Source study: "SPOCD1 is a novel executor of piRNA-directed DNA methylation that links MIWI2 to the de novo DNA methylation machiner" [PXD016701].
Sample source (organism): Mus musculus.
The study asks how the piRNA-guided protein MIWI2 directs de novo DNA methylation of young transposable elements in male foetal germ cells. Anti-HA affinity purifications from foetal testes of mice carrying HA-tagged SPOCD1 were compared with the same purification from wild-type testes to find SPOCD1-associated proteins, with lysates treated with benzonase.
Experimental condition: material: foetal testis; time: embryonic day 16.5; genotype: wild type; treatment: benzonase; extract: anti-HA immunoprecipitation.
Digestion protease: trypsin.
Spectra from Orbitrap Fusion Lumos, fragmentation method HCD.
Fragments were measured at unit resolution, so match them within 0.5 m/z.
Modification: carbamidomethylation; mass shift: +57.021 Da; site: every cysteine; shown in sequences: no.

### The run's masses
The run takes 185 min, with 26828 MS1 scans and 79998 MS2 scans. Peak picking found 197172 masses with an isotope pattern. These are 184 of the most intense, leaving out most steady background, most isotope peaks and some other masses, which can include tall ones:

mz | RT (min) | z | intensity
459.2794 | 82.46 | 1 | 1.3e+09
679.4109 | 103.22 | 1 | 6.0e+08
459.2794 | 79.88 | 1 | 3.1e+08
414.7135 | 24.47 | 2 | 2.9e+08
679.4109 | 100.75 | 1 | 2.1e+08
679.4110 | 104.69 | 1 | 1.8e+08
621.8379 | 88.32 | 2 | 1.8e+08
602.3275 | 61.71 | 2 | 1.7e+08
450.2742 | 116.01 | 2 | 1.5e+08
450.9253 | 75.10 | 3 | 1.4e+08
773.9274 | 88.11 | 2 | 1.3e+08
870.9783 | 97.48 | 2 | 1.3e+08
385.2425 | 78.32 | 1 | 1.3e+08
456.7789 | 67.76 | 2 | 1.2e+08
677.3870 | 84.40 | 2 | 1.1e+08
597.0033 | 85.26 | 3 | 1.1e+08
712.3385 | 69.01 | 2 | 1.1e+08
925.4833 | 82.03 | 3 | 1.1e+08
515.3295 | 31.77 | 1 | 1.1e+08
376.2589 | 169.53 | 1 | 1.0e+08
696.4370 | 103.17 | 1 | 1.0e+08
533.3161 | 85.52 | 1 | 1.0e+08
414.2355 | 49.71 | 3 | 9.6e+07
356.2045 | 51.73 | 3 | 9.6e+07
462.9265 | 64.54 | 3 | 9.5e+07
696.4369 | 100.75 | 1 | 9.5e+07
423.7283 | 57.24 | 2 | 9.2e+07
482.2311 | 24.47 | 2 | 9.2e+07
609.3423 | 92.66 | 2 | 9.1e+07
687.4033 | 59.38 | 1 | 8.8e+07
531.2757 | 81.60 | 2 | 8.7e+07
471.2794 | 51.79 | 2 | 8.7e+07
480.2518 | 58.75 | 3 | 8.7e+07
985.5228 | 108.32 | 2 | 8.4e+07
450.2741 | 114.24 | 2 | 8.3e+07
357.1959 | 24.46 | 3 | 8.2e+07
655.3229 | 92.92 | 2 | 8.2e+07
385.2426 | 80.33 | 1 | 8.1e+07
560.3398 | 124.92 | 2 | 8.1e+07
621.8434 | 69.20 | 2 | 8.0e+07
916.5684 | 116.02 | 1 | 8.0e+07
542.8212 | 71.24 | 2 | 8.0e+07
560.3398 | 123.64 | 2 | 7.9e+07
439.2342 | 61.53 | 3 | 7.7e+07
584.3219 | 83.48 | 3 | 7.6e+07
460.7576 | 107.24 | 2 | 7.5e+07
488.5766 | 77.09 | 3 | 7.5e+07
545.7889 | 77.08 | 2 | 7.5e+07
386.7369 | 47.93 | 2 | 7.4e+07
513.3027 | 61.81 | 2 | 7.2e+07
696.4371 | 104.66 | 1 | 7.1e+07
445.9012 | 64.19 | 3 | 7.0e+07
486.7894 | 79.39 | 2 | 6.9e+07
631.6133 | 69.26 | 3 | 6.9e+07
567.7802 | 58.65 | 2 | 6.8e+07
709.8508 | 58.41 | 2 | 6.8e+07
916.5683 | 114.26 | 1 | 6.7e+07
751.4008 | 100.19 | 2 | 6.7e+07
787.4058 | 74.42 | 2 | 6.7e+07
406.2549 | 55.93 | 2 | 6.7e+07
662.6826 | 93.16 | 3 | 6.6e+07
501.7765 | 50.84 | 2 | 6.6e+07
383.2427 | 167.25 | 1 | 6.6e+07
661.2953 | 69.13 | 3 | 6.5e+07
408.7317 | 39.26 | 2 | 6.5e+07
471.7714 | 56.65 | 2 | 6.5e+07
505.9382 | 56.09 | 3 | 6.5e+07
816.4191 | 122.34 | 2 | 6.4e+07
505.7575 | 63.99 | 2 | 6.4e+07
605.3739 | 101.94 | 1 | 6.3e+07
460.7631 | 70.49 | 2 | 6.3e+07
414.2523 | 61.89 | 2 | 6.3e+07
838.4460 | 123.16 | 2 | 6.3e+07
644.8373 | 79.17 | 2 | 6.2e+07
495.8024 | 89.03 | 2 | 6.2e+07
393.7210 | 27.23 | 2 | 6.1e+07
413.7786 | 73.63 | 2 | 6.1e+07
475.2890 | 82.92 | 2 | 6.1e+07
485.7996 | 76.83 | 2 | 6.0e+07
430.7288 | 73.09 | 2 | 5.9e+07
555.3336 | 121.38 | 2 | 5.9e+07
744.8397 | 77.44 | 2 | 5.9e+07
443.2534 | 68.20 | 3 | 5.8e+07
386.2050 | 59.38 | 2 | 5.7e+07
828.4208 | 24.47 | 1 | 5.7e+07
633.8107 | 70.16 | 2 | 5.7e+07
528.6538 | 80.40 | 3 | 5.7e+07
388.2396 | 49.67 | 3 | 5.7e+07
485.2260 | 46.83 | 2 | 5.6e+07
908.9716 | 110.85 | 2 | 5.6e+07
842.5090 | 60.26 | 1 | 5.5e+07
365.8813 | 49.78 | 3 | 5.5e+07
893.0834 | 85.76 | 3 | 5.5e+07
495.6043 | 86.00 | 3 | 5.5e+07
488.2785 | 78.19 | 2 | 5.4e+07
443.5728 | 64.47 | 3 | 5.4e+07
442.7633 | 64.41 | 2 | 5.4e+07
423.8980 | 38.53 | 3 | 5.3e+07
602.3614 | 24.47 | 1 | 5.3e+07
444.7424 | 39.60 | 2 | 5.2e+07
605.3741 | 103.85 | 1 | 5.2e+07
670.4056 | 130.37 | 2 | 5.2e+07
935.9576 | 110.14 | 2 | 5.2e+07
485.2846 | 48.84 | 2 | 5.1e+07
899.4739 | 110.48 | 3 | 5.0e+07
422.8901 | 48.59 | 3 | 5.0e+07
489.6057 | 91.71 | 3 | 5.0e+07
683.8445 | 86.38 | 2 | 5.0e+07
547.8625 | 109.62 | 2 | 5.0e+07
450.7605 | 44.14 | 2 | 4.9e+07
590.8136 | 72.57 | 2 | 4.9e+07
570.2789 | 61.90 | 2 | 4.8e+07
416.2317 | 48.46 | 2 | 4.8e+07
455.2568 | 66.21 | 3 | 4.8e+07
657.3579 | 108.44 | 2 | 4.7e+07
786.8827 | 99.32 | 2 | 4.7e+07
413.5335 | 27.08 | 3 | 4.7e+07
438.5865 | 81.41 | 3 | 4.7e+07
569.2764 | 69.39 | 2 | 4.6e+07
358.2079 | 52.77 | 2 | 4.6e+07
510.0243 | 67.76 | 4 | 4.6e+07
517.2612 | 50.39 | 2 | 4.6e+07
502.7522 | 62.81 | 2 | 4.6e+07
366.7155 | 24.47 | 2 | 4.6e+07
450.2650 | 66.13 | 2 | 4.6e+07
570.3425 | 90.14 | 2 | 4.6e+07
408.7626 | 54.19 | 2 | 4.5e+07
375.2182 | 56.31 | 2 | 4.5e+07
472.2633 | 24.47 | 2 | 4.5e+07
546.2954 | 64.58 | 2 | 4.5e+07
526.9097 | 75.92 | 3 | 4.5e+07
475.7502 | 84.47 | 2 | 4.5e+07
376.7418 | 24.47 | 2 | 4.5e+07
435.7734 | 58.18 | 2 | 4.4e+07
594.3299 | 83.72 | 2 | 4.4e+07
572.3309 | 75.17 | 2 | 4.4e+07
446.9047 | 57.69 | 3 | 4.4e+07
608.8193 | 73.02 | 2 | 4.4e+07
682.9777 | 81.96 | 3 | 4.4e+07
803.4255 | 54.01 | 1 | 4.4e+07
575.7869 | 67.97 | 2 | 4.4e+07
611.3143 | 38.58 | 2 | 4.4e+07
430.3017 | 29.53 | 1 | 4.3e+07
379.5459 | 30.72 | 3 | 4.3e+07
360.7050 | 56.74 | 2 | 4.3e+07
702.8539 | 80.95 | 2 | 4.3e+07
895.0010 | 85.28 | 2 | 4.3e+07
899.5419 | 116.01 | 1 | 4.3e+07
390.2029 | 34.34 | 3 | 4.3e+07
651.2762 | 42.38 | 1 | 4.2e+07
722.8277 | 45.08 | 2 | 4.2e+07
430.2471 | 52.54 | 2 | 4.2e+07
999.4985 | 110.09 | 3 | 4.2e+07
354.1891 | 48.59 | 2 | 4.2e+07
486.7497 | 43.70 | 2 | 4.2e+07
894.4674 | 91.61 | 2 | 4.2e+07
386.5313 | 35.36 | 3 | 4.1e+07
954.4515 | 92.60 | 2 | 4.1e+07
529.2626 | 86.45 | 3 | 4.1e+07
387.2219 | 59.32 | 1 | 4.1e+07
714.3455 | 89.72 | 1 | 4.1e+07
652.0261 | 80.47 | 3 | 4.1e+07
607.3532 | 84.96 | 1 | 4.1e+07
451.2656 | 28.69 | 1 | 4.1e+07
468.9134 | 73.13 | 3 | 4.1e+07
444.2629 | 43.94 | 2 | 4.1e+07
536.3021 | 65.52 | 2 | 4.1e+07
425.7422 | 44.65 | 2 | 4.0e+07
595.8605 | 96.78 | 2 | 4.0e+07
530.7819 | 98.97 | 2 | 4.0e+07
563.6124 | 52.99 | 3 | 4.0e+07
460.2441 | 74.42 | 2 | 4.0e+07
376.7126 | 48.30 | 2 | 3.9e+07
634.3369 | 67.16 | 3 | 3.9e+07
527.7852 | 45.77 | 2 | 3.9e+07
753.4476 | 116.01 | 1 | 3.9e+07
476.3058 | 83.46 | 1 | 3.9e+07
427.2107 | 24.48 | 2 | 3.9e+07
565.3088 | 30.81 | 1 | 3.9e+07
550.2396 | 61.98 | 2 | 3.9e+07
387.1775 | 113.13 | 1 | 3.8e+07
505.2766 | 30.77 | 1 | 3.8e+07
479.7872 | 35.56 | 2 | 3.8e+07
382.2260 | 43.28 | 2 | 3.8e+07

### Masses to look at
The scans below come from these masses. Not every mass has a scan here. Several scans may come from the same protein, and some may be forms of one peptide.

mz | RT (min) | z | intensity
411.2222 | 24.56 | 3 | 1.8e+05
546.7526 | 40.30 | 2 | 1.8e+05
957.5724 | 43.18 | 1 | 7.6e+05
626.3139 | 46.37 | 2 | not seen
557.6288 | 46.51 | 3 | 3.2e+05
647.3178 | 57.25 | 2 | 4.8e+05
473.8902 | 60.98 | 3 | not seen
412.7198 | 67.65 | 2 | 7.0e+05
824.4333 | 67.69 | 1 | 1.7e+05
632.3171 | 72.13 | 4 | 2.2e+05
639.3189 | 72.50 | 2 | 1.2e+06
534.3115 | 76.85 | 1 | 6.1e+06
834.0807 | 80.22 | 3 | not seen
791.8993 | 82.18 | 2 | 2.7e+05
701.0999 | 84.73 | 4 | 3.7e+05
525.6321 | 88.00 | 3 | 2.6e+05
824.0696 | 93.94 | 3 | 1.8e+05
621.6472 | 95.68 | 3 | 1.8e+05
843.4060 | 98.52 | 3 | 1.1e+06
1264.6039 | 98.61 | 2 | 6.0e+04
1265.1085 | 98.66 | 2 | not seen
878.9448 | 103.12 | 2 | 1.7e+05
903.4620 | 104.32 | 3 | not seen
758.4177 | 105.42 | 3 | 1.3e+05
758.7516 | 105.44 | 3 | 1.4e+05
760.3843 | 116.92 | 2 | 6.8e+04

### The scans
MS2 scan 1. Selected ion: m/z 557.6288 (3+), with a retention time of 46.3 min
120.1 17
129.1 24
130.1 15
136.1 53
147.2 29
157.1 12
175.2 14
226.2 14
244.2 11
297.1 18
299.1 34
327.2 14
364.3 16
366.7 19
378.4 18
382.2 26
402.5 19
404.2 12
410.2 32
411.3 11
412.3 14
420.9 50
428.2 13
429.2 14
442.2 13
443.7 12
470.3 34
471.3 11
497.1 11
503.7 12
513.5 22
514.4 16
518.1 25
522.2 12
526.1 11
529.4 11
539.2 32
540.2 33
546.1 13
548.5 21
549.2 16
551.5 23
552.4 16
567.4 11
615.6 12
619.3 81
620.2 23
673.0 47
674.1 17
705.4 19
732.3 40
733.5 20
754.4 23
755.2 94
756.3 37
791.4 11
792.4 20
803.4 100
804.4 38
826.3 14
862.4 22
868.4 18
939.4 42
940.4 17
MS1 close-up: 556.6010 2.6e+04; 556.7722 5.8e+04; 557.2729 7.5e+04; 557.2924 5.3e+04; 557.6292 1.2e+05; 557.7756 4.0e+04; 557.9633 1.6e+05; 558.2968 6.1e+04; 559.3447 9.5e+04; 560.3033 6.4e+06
Rank 1: YYDKNAIAITNKEK
Assignment confidence: firm
Not ruled out: none
Matched peaks:
ion	m/z
y1 +K	147.2
y3 +KE	404.2
y5 +TN	619.3
y6 +I	732.3
y6++	366.7
y7 +A	803.4
y7++	402.5
y11++	615.6
y12++ +D	673.0
b2 +YY	327.2
b6	755.2
b7 +I	868.4
b8 +A	939.4
b8++	470.3
a2	299.1
immonium Y	136.1
y5 13C	620.2
y6 13C	733.5
b6 13C	756.3
y7 13C	804.4
b8 13C	940.4

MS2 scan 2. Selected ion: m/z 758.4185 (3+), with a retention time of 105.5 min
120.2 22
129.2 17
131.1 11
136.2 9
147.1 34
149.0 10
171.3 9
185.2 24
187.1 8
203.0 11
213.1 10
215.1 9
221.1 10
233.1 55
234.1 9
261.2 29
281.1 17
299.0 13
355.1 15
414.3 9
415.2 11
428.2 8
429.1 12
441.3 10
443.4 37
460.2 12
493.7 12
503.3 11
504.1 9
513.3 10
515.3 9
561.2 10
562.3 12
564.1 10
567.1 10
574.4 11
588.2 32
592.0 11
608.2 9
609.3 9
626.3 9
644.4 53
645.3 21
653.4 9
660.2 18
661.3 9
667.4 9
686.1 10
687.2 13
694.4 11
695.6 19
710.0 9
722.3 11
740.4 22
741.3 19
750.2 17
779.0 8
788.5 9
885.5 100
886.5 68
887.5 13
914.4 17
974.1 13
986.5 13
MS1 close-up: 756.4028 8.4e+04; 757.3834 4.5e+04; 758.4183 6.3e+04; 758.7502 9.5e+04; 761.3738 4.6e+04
Rank 1: FIEQKGDLQDLTPTINSLIK
Assignment confidence: firm
Not ruled out: none
Matched peaks:
ion	m/z
y1 +K	147.1
y4 +SLI	460.2
y5 +N	574.4
y7 +TI	788.5
y8 +P	885.5
y8++	443.4
y9 +T	986.5
y9++	493.7
b2 +FI	261.2
b10++	588.2
b11++ +L	644.4
a2	233.1
y8 13C	886.5

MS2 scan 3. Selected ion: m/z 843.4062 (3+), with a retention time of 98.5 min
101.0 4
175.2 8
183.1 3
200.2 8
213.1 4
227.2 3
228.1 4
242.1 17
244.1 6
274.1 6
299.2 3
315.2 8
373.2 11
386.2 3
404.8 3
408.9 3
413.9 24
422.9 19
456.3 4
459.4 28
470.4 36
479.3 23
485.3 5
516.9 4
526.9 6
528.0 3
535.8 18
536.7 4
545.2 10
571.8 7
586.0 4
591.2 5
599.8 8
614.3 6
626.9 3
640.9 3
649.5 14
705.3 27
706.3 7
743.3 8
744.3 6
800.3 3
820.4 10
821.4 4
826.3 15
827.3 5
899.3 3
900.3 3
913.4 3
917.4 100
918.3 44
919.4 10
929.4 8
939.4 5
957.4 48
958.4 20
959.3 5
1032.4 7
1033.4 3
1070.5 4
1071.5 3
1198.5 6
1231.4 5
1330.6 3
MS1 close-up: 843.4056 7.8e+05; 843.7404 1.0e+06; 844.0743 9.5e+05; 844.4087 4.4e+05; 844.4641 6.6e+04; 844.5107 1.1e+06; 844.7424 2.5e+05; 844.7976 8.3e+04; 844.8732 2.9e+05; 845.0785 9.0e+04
Rank 1: NRDVEETLLQVAQDPDCGDVVR
Assignment confidence: firm
Not ruled out: none
Matched peaks:
ion	m/z
y1 +R	175.2
y2 +V	274.1
y3 +V	373.2
y5 +GD	545.2
y6 +C	705.3
y7 +D	820.4
y8 +P	917.4
y8++	459.4
y9 +D	1032.4
y9++	516.9
y11 +AQ	1231.4
y12 +V	1330.6
b3 +NRD	386.2
b4 +V	485.3
b5 +E	614.3
b6 +E	743.3
b7++ +T	422.9
b8 +L	957.4
b8++	479.3
b9 +L	1070.5
b9++	535.8
b10++ +Q	599.8
b11++ +V	649.5
y8-H2O	899.3
b7-H2O	826.3
b7-H2O++	413.9
b8-H2O	939.4
a8	929.4
b8-H2O++ or y4-H2O	470.4
y6 13C	706.3
y7 13C	821.4
y8 13C	918.3
b8 13C	958.4
y9 13C	1033.4
b9 13C	1071.5

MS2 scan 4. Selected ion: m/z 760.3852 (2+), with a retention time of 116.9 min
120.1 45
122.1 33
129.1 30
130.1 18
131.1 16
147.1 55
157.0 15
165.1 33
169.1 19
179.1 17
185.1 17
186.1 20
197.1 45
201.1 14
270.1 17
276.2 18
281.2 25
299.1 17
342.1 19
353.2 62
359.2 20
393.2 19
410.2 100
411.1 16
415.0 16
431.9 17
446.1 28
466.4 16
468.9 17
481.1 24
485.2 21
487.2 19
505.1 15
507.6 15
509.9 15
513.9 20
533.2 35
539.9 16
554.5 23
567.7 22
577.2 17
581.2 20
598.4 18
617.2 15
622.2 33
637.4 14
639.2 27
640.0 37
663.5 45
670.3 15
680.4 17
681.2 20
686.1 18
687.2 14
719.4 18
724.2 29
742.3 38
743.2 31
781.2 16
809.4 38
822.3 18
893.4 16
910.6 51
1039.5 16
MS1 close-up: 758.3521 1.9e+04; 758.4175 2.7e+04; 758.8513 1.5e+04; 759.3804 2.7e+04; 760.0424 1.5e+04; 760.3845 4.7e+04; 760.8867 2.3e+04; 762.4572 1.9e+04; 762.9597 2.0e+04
Rank 1: (pyro)-QIQGAETEFSSLVK
Assignment confidence: firm
Not ruled out: none
Matched peaks:
ion	m/z
y1 +K	147.1
y3 +LV	359.2
y4 +S	446.1
y5 +S	533.2
y6 +F	680.4
y7 +E	809.4
y8 +T	910.6
y9 +E	1039.5
b3 +(pyro)-QIQ	353.2
b4 +G	410.2
b5 +A	481.1
y1-H2O	129.1
y3-NH3	342.1
y8-NH3	893.4
b4-NH3	393.2
b8-H2O	822.3
a2	197.1
immonium F	120.1
b4 13C	411.1

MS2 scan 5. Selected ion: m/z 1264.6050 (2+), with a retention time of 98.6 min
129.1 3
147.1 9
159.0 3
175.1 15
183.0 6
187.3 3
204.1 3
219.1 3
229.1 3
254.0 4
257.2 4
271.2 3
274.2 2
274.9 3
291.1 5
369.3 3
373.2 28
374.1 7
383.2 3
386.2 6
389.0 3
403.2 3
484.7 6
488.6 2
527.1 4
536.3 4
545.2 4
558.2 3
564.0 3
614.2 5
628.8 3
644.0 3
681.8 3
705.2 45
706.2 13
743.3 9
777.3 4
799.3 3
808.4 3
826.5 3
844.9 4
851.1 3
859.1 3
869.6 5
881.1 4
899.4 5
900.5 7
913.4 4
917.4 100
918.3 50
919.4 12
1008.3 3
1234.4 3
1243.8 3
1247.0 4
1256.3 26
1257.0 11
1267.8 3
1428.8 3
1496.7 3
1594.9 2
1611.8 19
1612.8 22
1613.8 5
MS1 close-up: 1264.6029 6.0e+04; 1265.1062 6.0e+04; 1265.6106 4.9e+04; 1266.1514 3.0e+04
The same neutral mass as scan 3, at another charge and at about the same time. Recurring here: scan 3's b5, b6, y1, y2, y3, y5, y6 and y8.
Rank 1: NRDVEETLLQVAQDPDCGDVVR
Assignment confidence: firm
Not ruled out: none
Matched peaks:
ion	m/z
y1 +R	175.1
y2 +V	274.2
y3 +V	373.2
y5 +GD	545.2
y6 +C	705.2
y8 +PD	917.4
b2 +NR	271.2
b3 +D	386.2
b5 +VE	614.2
b6 +E	743.3
b13	1496.7
b14 +D	1611.8
y2-NH3	257.2
y8-H2O	899.4
b2-NH3	254.0
b14-NH3	1594.9
precursor-NH3++	1256.3
y3 13C	374.1
y6 13C	706.2
y8 13C	918.3
b14 13C	1612.8

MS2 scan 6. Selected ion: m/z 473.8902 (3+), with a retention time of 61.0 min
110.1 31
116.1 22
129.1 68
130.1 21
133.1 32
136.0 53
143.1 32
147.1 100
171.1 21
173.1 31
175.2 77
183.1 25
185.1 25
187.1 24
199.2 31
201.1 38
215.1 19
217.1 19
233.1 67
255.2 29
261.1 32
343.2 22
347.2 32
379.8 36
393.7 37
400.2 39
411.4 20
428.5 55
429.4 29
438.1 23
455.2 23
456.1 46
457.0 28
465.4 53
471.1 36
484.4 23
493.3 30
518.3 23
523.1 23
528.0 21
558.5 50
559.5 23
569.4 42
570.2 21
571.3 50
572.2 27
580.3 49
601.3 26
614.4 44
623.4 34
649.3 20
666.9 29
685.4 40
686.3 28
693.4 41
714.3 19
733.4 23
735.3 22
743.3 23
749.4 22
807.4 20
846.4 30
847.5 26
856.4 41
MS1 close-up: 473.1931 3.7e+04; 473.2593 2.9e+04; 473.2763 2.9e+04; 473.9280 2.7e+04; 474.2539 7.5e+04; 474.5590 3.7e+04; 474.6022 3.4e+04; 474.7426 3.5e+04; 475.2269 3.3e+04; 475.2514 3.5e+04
Rank 1: SSEMEYINKYR
Assignment confidence: firm
Not ruled out: none
Matched peaks:
ion	m/z
y1 +R	175.2
y4 +NKY	580.3
y5 +I	693.4
y5++	347.2
y6 +Y	856.4
y7++ +E	493.3
y10++ +SEM	666.9
y7-H2O++	484.4
a2	147.1
y9++ or b10++	623.4
immonium Y	136.0

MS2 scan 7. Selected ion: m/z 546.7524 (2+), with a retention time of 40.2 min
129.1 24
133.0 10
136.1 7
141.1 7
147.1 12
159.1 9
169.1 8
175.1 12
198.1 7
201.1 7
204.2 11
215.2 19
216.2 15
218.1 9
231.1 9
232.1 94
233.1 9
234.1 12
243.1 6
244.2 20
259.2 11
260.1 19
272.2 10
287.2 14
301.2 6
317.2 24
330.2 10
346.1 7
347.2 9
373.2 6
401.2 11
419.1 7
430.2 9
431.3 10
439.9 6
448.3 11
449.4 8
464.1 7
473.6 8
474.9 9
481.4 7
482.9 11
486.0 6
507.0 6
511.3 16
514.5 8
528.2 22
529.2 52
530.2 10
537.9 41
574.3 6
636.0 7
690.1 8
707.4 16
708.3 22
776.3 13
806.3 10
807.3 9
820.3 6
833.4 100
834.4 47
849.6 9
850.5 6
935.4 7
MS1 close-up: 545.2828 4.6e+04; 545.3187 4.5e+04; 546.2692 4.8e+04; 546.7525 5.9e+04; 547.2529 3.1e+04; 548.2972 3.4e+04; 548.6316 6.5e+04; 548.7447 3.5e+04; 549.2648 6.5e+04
Rank 1: CVGSDEQLGK
Assignment confidence: firm
Not ruled out: none
Matched peaks:
ion	m/z
y1 +K	147.1
y2 +G	204.2
y5 +EQL	574.3
y8 +GSD	833.4
b2 +CV	260.1
y1-H2O	129.1
b2-NH3	243.1
a1	133.0
a2	232.1
y3 or b3	317.2
b7 or y7	776.3
precursor-H2O++	537.9
y8 13C	834.4

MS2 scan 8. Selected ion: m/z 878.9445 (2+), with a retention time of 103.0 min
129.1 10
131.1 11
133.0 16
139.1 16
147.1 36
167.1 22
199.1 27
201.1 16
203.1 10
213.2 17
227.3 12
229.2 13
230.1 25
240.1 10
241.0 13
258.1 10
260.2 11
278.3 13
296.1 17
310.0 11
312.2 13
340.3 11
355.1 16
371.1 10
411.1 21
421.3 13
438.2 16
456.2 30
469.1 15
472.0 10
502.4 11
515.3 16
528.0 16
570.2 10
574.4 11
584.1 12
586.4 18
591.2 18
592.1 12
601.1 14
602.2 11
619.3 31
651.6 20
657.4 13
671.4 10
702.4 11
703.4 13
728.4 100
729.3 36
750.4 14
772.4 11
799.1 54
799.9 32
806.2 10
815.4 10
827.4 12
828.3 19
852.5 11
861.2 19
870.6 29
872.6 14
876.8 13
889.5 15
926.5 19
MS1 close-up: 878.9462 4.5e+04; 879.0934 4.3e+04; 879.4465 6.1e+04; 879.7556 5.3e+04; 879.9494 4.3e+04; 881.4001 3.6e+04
Rank 1: CPPTYPDVVPEIELK
Assignment confidence: firm
Not ruled out: none
Matched peaks:
ion	m/z
y1 +K	147.1
y2 +L	260.2
y4 +IE	502.4
y6 +PE	728.4
y7 +V	827.4
y8 +V	926.5
y13++	750.4
y14++ +P	799.1
b2 +CP	258.1
b3 +P	355.1
b4 +T	456.2
b5 +Y	619.3
y1-H2O	129.1
b2-H2O	240.1
b4-H2O	438.2
a1	133.0
a2	230.1
a5	591.2
y6 13C	729.3

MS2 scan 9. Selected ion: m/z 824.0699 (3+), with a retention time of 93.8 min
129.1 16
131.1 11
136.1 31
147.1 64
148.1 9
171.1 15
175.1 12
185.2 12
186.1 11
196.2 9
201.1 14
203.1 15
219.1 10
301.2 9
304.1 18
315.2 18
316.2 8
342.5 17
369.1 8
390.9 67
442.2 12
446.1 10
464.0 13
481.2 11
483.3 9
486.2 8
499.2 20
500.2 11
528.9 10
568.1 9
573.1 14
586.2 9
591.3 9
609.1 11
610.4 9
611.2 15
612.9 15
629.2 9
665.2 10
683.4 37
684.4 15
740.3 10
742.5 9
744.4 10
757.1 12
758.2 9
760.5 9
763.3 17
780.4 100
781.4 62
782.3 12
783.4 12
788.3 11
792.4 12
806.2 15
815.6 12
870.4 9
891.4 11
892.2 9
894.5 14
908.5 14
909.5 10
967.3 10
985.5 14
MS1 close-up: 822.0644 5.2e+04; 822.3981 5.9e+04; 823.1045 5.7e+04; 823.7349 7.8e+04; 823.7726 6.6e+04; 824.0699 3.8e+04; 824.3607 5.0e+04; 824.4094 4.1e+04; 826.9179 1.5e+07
Rank 1: QLEEQELDIYGQDQPPSGPGLR at M+1
Assignment confidence: firm
Not ruled out: none
Matched peaks:
ion	m/z
y1 +R	175.1
y4 +PGL	442.2
y5 +G	499.2
y6 +S	586.2
y7 +P	683.4
y8 +P	780.4
y8++	390.9
y9 +Q	908.5
b7	870.4
b6-NH3	740.3
b8 or y18++	985.5
immonium Y	136.1
y7 13C	684.4

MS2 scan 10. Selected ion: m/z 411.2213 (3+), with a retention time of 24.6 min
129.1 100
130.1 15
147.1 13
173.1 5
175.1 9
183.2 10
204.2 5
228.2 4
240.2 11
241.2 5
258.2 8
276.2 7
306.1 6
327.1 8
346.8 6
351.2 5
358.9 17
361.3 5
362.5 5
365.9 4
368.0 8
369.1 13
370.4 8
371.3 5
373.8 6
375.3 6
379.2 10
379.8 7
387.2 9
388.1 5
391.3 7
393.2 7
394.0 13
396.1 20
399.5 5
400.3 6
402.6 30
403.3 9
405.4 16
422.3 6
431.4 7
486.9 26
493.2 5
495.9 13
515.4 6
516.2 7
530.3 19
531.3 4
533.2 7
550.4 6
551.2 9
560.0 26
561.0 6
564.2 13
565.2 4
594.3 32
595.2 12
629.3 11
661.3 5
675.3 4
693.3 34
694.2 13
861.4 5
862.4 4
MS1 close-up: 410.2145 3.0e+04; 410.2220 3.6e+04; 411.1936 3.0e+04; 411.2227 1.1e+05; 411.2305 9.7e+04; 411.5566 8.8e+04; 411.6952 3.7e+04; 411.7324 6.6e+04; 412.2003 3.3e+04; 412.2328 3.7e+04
Rank 1: ISVSESLQPSGK
Assignment confidence: good
Not ruled out: none
Matched peaks:
ion	m/z
y1 +K	147.1
y2 +G	204.2
y6	629.3
y11++	560.0
b4	387.2
y1-H2O	129.1
b2-H2O	183.2
b4-H2O	369.1
a2	173.1
y7++ or b7++	358.9
precursor-H2O+++	405.4

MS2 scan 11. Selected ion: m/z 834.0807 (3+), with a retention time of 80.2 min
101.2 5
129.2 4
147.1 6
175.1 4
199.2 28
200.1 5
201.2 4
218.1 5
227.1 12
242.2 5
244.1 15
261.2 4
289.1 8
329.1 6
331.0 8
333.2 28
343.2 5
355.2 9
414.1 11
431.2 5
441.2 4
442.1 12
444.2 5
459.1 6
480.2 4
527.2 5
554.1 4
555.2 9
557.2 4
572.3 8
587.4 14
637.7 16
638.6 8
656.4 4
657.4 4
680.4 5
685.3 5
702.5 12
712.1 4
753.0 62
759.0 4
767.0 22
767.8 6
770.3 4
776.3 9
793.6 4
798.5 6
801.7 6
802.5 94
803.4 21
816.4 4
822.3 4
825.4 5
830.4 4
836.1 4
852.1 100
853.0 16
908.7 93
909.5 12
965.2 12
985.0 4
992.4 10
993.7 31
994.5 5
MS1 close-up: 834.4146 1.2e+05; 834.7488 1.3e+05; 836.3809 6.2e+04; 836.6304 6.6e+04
Rank 1: LIQCGLLVAEETPGSRPACDTGR
Assignment confidence: firm
Not ruled out: none
Matched peaks:
ion	m/z
y1 +R	175.1
y3 +TG	333.2
y7	776.3
y11++	587.4
y13++ +ET	702.5
y14++ +E	767.0
y15++ +A	802.5
y16++ +V	852.1
y17++ +L	908.7
y18++ +L	965.2
y19++ +G	993.7
b2 +LI	227.1
b3 +Q	355.2
b5 +CG	572.3
b6 +L	685.3
b7 +L	798.5
y4-NH3	431.2
b5-NH3	555.2
a2	199.2
y12++ or y18-H2O+++	637.7

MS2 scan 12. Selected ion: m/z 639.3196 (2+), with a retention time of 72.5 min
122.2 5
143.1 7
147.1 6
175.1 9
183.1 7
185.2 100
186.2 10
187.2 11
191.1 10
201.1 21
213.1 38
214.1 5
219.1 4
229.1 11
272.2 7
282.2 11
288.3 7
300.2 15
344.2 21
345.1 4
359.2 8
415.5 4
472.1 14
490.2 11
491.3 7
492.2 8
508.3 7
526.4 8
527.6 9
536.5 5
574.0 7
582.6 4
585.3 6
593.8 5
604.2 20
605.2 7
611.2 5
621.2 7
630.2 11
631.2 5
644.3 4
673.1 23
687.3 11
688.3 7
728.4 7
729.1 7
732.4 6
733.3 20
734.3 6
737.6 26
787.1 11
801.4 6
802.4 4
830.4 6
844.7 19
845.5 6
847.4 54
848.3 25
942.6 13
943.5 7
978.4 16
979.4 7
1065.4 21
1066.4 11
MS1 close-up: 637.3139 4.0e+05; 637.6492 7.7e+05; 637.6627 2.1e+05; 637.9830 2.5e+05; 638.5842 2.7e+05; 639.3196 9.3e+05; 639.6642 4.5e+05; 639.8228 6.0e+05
Rank 1: IVSMNENMALR
Assignment confidence: firm
Not ruled out: none
Matched peaks:
ion	m/z
y1 +R	175.1
y2 +L	288.3
y3 +A	359.2
y4 +M	490.2
y5 +N	604.2
y6 +E	733.3
y7 +N	847.4
y8 +M	978.4
y9 +S	1065.4
b2 +IV	213.1
b3 +S	300.2
y7-NH3	830.4
b3-H2O	282.2
a2	185.2
a3	272.2
precursor-H2O++	630.2
y5 13C	605.2
y6 13C	734.3
y7 13C	848.3
y8 13C	979.4
y9 13C	1066.4

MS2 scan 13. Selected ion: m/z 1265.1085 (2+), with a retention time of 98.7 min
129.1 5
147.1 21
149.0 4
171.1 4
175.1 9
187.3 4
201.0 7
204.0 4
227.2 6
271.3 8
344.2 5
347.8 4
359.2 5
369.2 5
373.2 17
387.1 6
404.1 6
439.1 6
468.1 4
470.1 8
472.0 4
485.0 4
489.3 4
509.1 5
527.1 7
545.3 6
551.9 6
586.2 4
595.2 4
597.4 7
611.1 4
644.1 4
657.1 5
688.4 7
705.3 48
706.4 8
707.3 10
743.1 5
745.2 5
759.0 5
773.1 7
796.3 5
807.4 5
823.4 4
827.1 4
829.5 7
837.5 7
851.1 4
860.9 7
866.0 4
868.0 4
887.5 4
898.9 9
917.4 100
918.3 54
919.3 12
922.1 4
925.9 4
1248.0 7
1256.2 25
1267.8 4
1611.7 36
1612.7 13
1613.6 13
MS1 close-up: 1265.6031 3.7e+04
Rank 1: NRDVEETLLQVAQDPDCGDVVR at M+1
Assignment confidence: good
Not ruled out: none
Matched peaks:
ion	m/z
y1 +R	175.1
y3 +VV	373.2
y5 +GD	545.3
y6 +C	705.3
y8 +PD	917.4
b2 +NR	271.3
b4 +DV	485.0
b6 +EE	743.1
b14	1611.7
y6-NH3	688.4
b3-NH3	369.2
b4-NH3	468.1
b5-NH3	597.4
a5	586.2
y6 13C	706.4
y8 13C	918.3
b14 13C	1612.7

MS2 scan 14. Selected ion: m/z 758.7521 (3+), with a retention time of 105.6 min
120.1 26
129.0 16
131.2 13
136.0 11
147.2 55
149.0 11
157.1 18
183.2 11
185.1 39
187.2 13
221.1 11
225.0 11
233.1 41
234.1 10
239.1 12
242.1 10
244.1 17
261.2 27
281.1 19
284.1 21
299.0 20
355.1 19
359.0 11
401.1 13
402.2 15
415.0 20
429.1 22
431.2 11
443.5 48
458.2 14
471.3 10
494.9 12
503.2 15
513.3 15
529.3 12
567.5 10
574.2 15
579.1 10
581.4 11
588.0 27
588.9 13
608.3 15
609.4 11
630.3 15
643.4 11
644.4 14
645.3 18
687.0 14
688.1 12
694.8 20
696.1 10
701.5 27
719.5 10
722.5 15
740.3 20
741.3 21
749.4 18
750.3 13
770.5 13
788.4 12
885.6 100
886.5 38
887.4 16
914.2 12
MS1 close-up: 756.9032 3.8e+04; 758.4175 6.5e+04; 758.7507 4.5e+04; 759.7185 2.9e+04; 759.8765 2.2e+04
Rank 1: FIEQKGDLQDLTPTINSLIK at M+1
Assignment confidence: firm
Not ruled out: none
Matched peaks:
ion	m/z
y1 +K	147.2
y5	574.2
y7 +TI	788.4
y8 +P	885.6
y8++	443.5
b2 +FI	261.2
b10++	588.0
b11++ +L	644.4
b12++ +T	694.8
y2-H2O	242.1
y7-H2O	770.5
a2	233.1
immonium F	120.1
y8 13C	886.5

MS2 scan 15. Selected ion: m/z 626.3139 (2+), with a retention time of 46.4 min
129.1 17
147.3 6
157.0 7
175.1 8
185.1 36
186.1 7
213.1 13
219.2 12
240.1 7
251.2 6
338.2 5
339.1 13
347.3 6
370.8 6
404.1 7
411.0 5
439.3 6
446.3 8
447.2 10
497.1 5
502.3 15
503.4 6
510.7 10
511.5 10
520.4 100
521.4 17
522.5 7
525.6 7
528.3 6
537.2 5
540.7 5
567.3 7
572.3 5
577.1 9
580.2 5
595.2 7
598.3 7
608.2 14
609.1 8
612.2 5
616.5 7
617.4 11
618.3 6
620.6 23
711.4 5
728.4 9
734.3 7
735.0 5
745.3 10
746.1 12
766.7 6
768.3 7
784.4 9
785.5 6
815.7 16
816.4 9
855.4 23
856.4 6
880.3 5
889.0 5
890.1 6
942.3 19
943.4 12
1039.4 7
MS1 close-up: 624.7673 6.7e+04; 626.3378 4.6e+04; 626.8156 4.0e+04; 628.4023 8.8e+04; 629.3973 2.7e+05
Rank 1: VLPSSSNYQEK
Assignment confidence: firm
Not ruled out: none
Matched peaks:
ion	m/z
y1 +K	147.3
y3 +QE	404.1
y4 +Y	567.3
y6 +SN	768.3
y7 +S	855.4
y8 +S	942.3
y9 +P	1039.4
y9++	520.4
y10++ +L	577.1
b2 +VL	213.1
y1-H2O	129.1
a2	185.1
precursor-H2O++	617.4
y7 13C	856.4
y8 13C	943.4

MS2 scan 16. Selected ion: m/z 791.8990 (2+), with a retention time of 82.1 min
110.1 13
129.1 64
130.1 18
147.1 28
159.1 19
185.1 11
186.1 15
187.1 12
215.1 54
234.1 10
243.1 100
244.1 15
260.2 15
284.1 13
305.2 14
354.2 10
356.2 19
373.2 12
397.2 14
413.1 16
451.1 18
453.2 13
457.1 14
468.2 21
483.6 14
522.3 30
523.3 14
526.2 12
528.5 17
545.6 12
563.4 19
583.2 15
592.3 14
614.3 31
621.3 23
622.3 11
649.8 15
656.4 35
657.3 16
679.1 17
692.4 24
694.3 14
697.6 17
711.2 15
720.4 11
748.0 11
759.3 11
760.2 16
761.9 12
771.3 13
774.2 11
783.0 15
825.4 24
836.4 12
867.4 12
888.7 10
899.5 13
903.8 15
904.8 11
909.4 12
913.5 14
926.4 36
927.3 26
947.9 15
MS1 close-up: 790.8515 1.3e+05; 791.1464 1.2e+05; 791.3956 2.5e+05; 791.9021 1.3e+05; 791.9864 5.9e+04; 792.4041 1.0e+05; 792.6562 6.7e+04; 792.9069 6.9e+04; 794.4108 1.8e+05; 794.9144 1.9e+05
Rank 1: LEITSLTNQDYASK
Assignment confidence: firm
Not ruled out: none
Matched peaks:
ion	m/z
y1 +K	147.1
y2 +S	234.1
y3 +A	305.2
y4 +Y	468.2
y5 +D	583.2
y6 +Q	711.2
y7 +N	825.4
y7++	413.1
y8 +T	926.4
y11++ +TSL	614.3
b2 +LE	243.1
b3 +I	356.2
b4 +T	457.1
b6 +SL	657.3
y1-H2O	129.1
b5-H2O	526.2
a2	215.1
precursor-H2O++	783.0
y8 13C	927.3

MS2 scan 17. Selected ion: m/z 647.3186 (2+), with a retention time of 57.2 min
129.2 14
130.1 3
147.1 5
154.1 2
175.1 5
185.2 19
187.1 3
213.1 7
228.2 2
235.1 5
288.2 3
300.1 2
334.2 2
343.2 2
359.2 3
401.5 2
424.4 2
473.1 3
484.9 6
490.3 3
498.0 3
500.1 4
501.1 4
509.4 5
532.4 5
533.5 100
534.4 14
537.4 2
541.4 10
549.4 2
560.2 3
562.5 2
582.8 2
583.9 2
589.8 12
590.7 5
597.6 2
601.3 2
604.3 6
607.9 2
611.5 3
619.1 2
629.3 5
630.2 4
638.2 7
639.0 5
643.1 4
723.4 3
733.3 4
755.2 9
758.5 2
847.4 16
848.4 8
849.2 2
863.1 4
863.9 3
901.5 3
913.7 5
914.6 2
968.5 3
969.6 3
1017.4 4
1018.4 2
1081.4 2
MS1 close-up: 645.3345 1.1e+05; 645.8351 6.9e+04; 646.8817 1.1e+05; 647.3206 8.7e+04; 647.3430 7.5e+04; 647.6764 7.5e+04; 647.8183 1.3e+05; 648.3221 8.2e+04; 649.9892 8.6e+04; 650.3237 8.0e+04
Against scan 12, this peptide measures about 16.00 Da heavier. Shared peaks include scan 12's b3, y1, y2, y3, y4, y5, y6 and y7. Moved by the same mass: that scan's y9 to 1081.4.
Rank 1: IVSM(ox)NENMALR
Assignment confidence: firm
Not ruled out: none
Matched peaks:
ion	m/z
y1 +R	175.1
y2 +L	288.2
y3 +A	359.2
y4 +M	490.3
y5 +N	604.3
y6 +E	733.3
y7 +N	847.4
y9 +SM(ox)	1081.4
y9++	541.4
b2 +IV	213.1
b3 +S	300.1
a2	185.2
y7 13C	848.4

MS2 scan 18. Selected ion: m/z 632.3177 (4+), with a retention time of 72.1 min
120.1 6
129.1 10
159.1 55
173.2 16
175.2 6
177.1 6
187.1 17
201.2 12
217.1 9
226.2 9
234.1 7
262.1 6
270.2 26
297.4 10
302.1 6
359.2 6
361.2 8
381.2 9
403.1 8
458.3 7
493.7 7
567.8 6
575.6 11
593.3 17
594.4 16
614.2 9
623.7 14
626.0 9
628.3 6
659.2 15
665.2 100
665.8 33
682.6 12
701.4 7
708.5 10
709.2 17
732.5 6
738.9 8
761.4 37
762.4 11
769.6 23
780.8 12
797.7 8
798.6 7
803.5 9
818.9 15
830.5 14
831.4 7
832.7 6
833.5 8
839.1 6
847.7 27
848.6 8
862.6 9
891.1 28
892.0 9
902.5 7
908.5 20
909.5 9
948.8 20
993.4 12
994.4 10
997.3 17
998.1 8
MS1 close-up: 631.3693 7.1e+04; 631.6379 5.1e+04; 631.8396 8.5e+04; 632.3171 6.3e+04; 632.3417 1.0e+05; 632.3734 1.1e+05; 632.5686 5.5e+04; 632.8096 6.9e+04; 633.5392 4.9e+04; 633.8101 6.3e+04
Rank 1: SVDTMPDGSVSSPLKDDEKHLLR
Assignment confidence: firm
Not ruled out: none
Matched peaks:
ion	m/z
y1 +R	175.2
y3++ +LL	201.2
y11++	682.6
y13++ +SS	769.6
y14++ +V	818.9
y15++ +S	862.6
y15+++	575.6
y16++ +G	891.1
y17++ +D	948.8
y18++ +P	997.3
y18+++	665.2
b2 +SV	187.1
b3 +D	302.1
b4 +T	403.1
b8	803.5
a2	159.1
y2-H2O or y4++	270.2

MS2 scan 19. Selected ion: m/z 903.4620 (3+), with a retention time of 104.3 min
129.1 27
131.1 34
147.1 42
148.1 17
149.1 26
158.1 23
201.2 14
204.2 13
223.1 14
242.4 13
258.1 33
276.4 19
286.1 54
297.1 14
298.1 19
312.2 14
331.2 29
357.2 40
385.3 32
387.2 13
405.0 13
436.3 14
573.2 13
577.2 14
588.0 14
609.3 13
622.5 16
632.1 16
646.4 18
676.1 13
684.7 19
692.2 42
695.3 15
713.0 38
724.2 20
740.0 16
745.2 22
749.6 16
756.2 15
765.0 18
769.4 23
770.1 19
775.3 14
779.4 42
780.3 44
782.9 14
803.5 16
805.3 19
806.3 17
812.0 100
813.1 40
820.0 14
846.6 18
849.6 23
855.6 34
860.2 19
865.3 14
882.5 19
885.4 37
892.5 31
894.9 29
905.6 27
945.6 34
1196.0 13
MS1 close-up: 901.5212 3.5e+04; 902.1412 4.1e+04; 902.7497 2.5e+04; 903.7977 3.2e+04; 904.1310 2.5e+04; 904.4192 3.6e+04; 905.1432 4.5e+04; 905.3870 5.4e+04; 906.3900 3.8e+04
Rank 1: DLGVLQEM(ox)PSPTGPQLHLSPTFATR
Assignment confidence: good
Not ruled out: none
Matched peaks:
ion	m/z
y6	692.2
y7 +S	779.4
y8 +L	892.5
y12++	684.7
y13++ +G	713.0
y15++ +PT	812.0
y16++ +S	855.6
y19+++ +EM(ox)P	695.3
y24+++	865.3
b3 +DLG	286.1
b4 +V	385.3
y16-H2O++	846.6
b6-NH3	609.3
b8-NH3	885.4
a2	201.2
a3	258.1
a4	357.2

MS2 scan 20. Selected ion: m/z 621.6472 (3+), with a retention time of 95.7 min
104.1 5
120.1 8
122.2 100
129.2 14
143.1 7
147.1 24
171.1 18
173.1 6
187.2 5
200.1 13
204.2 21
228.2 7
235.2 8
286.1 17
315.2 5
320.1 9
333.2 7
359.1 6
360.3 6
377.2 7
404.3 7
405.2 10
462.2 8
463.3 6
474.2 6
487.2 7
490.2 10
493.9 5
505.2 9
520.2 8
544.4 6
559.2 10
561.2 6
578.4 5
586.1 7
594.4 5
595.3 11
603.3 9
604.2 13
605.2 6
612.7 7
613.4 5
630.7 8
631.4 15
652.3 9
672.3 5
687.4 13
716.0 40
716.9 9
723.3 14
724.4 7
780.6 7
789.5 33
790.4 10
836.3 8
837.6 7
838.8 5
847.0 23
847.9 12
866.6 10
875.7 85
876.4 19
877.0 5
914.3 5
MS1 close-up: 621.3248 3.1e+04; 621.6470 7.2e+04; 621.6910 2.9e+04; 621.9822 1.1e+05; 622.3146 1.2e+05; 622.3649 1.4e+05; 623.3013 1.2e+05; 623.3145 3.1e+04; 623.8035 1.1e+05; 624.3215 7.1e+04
Rank 1: IGDFGLATDHLAFTAEGK
Assignment confidence: firm
Not ruled out: none
Matched peaks:
ion	m/z
y1 +K	147.1
y2 +G	204.2
y3 +E	333.2
y4 +A	404.3
y5 +T	505.2
y6 +F	652.3
y7 +A	723.3
y8 +L	836.3
y11++ +TDH	595.3
y12++ +A	630.7
y13++ +L	687.4
y14++ +G	716.0
y15++ +F	789.5
y16++ +D	847.0
y17++ +G	875.7
b2 +IG	171.1
b3 +D	286.1
b5 +FG	490.2
b6 +L	603.3
y1-H2O	129.2
y2-NH3	187.2
y3-H2O	315.2
y17-H2O++	866.6
a2	143.1
a4	405.2
a5	462.2
immonium F	120.1
y7 13C	724.4

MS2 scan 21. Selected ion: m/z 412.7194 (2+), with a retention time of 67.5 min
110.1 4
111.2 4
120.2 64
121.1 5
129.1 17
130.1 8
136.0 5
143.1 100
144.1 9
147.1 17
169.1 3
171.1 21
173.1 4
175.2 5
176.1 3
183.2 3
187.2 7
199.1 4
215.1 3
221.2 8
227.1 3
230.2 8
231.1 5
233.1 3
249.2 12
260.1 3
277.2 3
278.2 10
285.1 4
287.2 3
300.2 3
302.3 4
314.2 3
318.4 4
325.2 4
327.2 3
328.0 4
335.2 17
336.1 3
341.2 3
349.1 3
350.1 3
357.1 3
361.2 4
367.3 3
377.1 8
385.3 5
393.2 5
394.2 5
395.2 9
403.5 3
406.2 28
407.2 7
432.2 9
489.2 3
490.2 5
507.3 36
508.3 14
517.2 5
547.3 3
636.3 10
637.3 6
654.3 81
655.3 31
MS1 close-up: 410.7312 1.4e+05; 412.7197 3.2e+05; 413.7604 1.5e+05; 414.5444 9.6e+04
Rank 1: GLFTAGMK
Assignment confidence: firm
Not ruled out: none
Matched peaks:
ion	m/z
y1 +K	147.1
y2 +M	278.2
y3 +G	335.2
y4 +A	406.2
y5 +T	507.3
y6 +F	654.3
b2 +GL	171.1
b6	547.3
y1-H2O	129.1
y6-H2O	636.3
b3-H2O	300.2
a2	143.1
immonium F	120.2
y4 13C	407.2
y5 13C	508.3
y6 13C	655.3

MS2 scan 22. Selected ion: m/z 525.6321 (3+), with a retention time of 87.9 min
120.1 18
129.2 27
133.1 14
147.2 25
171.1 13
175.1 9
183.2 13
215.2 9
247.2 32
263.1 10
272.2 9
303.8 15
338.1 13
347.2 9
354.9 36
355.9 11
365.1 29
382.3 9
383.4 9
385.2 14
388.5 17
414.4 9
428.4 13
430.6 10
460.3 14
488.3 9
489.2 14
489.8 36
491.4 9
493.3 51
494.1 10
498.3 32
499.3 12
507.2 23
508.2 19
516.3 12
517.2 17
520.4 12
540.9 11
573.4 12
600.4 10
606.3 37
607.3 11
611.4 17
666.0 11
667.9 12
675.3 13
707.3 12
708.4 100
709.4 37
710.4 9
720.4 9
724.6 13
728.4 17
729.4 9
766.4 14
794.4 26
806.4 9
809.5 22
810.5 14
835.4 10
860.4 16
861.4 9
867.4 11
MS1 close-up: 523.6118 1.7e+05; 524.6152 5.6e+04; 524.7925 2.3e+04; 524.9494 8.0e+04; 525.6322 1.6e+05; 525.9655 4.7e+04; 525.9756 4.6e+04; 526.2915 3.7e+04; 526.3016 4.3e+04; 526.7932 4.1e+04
Rank 1: HGAVQLCTPLLLPR
Assignment confidence: firm
Not ruled out: none
Matched peaks:
ion	m/z
y1 +R	175.1
y2 +P	272.2
y3 +L	385.2
y4 +L	498.3
y5 +L	611.4
y6 +P	708.4
y6++	354.9
y7 +T	809.5
b4	365.1
b4++	183.2
b5 +Q	493.3
b5++	247.2
b6 +L	606.3
b6++	303.8
b7 +C	766.4
b8 +T	867.4
b5 13C	494.1
y4 13C	499.3
b6 13C	607.3
y6 13C	709.4
y7 13C	810.5

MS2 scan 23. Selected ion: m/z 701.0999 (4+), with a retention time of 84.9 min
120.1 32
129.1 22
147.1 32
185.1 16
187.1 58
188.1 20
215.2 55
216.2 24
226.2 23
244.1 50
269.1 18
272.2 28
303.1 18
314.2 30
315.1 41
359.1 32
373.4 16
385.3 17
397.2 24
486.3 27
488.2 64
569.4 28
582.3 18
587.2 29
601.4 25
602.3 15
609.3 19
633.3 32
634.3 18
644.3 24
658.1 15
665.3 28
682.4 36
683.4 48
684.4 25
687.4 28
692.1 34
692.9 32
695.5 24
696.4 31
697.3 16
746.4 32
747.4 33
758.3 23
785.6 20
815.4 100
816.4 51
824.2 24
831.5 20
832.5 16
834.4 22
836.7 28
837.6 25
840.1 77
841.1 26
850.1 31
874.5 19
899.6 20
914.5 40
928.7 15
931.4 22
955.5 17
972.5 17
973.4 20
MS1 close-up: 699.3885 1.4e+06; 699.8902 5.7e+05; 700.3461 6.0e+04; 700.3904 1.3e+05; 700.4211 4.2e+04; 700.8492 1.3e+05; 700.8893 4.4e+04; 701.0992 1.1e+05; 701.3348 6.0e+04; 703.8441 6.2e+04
Rank 1: MHQGQLEIDKSPEGQFTQLM(ox)TLPR at M+1
Assignment confidence: firm
Not ruled out: none
Matched peaks:
ion	m/z
y2 +PR	272.2
y3 +L	385.3
y4 +T	486.3
y5 +M(ox)	633.3
y6 +L	746.4
y7 +Q	874.5
b2 +MH	269.1
b3 +Q	397.2
b5 +GQ	582.3
b6 +L	695.5
b7 +E	824.2
b13++	747.4
b15++ +GQ	840.1
precursor-H2O++++	696.4
immonium F	120.1
y5 13C	634.3

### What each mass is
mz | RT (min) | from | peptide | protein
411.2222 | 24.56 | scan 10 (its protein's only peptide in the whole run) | ISVSESLQPSGK | Nsd1 (rests on one peptide)
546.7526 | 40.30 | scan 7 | CVGSDEQLGK | Eif2ak4
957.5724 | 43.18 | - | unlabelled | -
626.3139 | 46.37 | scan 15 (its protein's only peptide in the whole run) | VLPSSSNYQEK | Morc1 (rests on one peptide)
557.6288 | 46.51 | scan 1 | YYDKNAIAITNKEK | Smap1
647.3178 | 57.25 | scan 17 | IVSM(ox)NENMALR | Tamm41
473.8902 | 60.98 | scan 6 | SSEMEYINKYR | Tdrd9
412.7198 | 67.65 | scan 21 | GLFTAGMK | Tamm41
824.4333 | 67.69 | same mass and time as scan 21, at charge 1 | GLFTAGMK | Tamm41
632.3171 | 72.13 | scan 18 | SVDTMPDGSVSSPLKDDEKHLLR | Tdrd9
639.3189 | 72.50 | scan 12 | IVSMNENMALR | Tamm41
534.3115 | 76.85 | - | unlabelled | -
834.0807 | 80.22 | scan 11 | LIQCGLLVAEETPGSRPACDTGR | Gpat2
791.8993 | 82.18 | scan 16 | LEITSLTNQDYASK | Eif2ak4
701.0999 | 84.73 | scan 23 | MHQGQLEIDKSPEGQFTQLM(ox)TLPR at M+1 | Tamm41
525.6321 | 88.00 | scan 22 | HGAVQLCTPLLLPR | Eif2ak4
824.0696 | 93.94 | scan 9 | QLEEQELDIYGQDQPPSGPGLR at M+1 | Tdrd9
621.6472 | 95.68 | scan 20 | IGDFGLATDHLAFTAEGK | Eif2ak4
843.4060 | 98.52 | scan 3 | NRDVEETLLQVAQDPDCGDVVR | Tamm41
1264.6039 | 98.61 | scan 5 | NRDVEETLLQVAQDPDCGDVVR | Tamm41
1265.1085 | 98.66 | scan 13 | NRDVEETLLQVAQDPDCGDVVR at M+1 | Tamm41
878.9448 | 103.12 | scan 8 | CPPTYPDVVPEIELK | Eif2ak4
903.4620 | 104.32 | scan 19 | DLGVLQEM(ox)PSPTGPQLHLSPTFATR | Gpat2
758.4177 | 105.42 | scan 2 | FIEQKGDLQDLTPTINSLIK | Eif2ak4
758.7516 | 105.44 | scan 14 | FIEQKGDLQDLTPTINSLIK at M+1 | Eif2ak4
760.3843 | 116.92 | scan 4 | (pyro)-QIQGAETEFSSLVK | Eif2ak4

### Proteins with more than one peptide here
- Scans 2, 4, 7, 8, 14, 16, 20 and 22: 7 peptides of eIF-2-alpha kinase GCN2 (Eif2ak4, Q9QZ05). These scans cover residues 79-93, 201-214, 285-294, 338-351, 862-879, 1077-1090 and 1259-1278 of its 1648 residues.
- Scans 3, 5, 12, 13, 17, 21 and 23: 4 peptides of Phosphatidate cytidylyltransferase, mitochondrial (Tamm41, Q3TUH1). These scans cover residues 140-150, 230-253, 269-290 and 308-315 of its 337 residues.
- Scans 6, 9 and 18: 3 peptides of ATP-dependent RNA helicase TDRD9 (Tdrd9, Q14BI7). These scans cover residues 80-112 and 1108-1130 of its 1383 residues.
- Scans 11 and 19: 2 peptides of Glycerol-3-phosphate acyltransferase 2, mitochondrial (Gpat2, Q14DK4). These scans cover residues 628-650 and 761-785 of its 801 residues.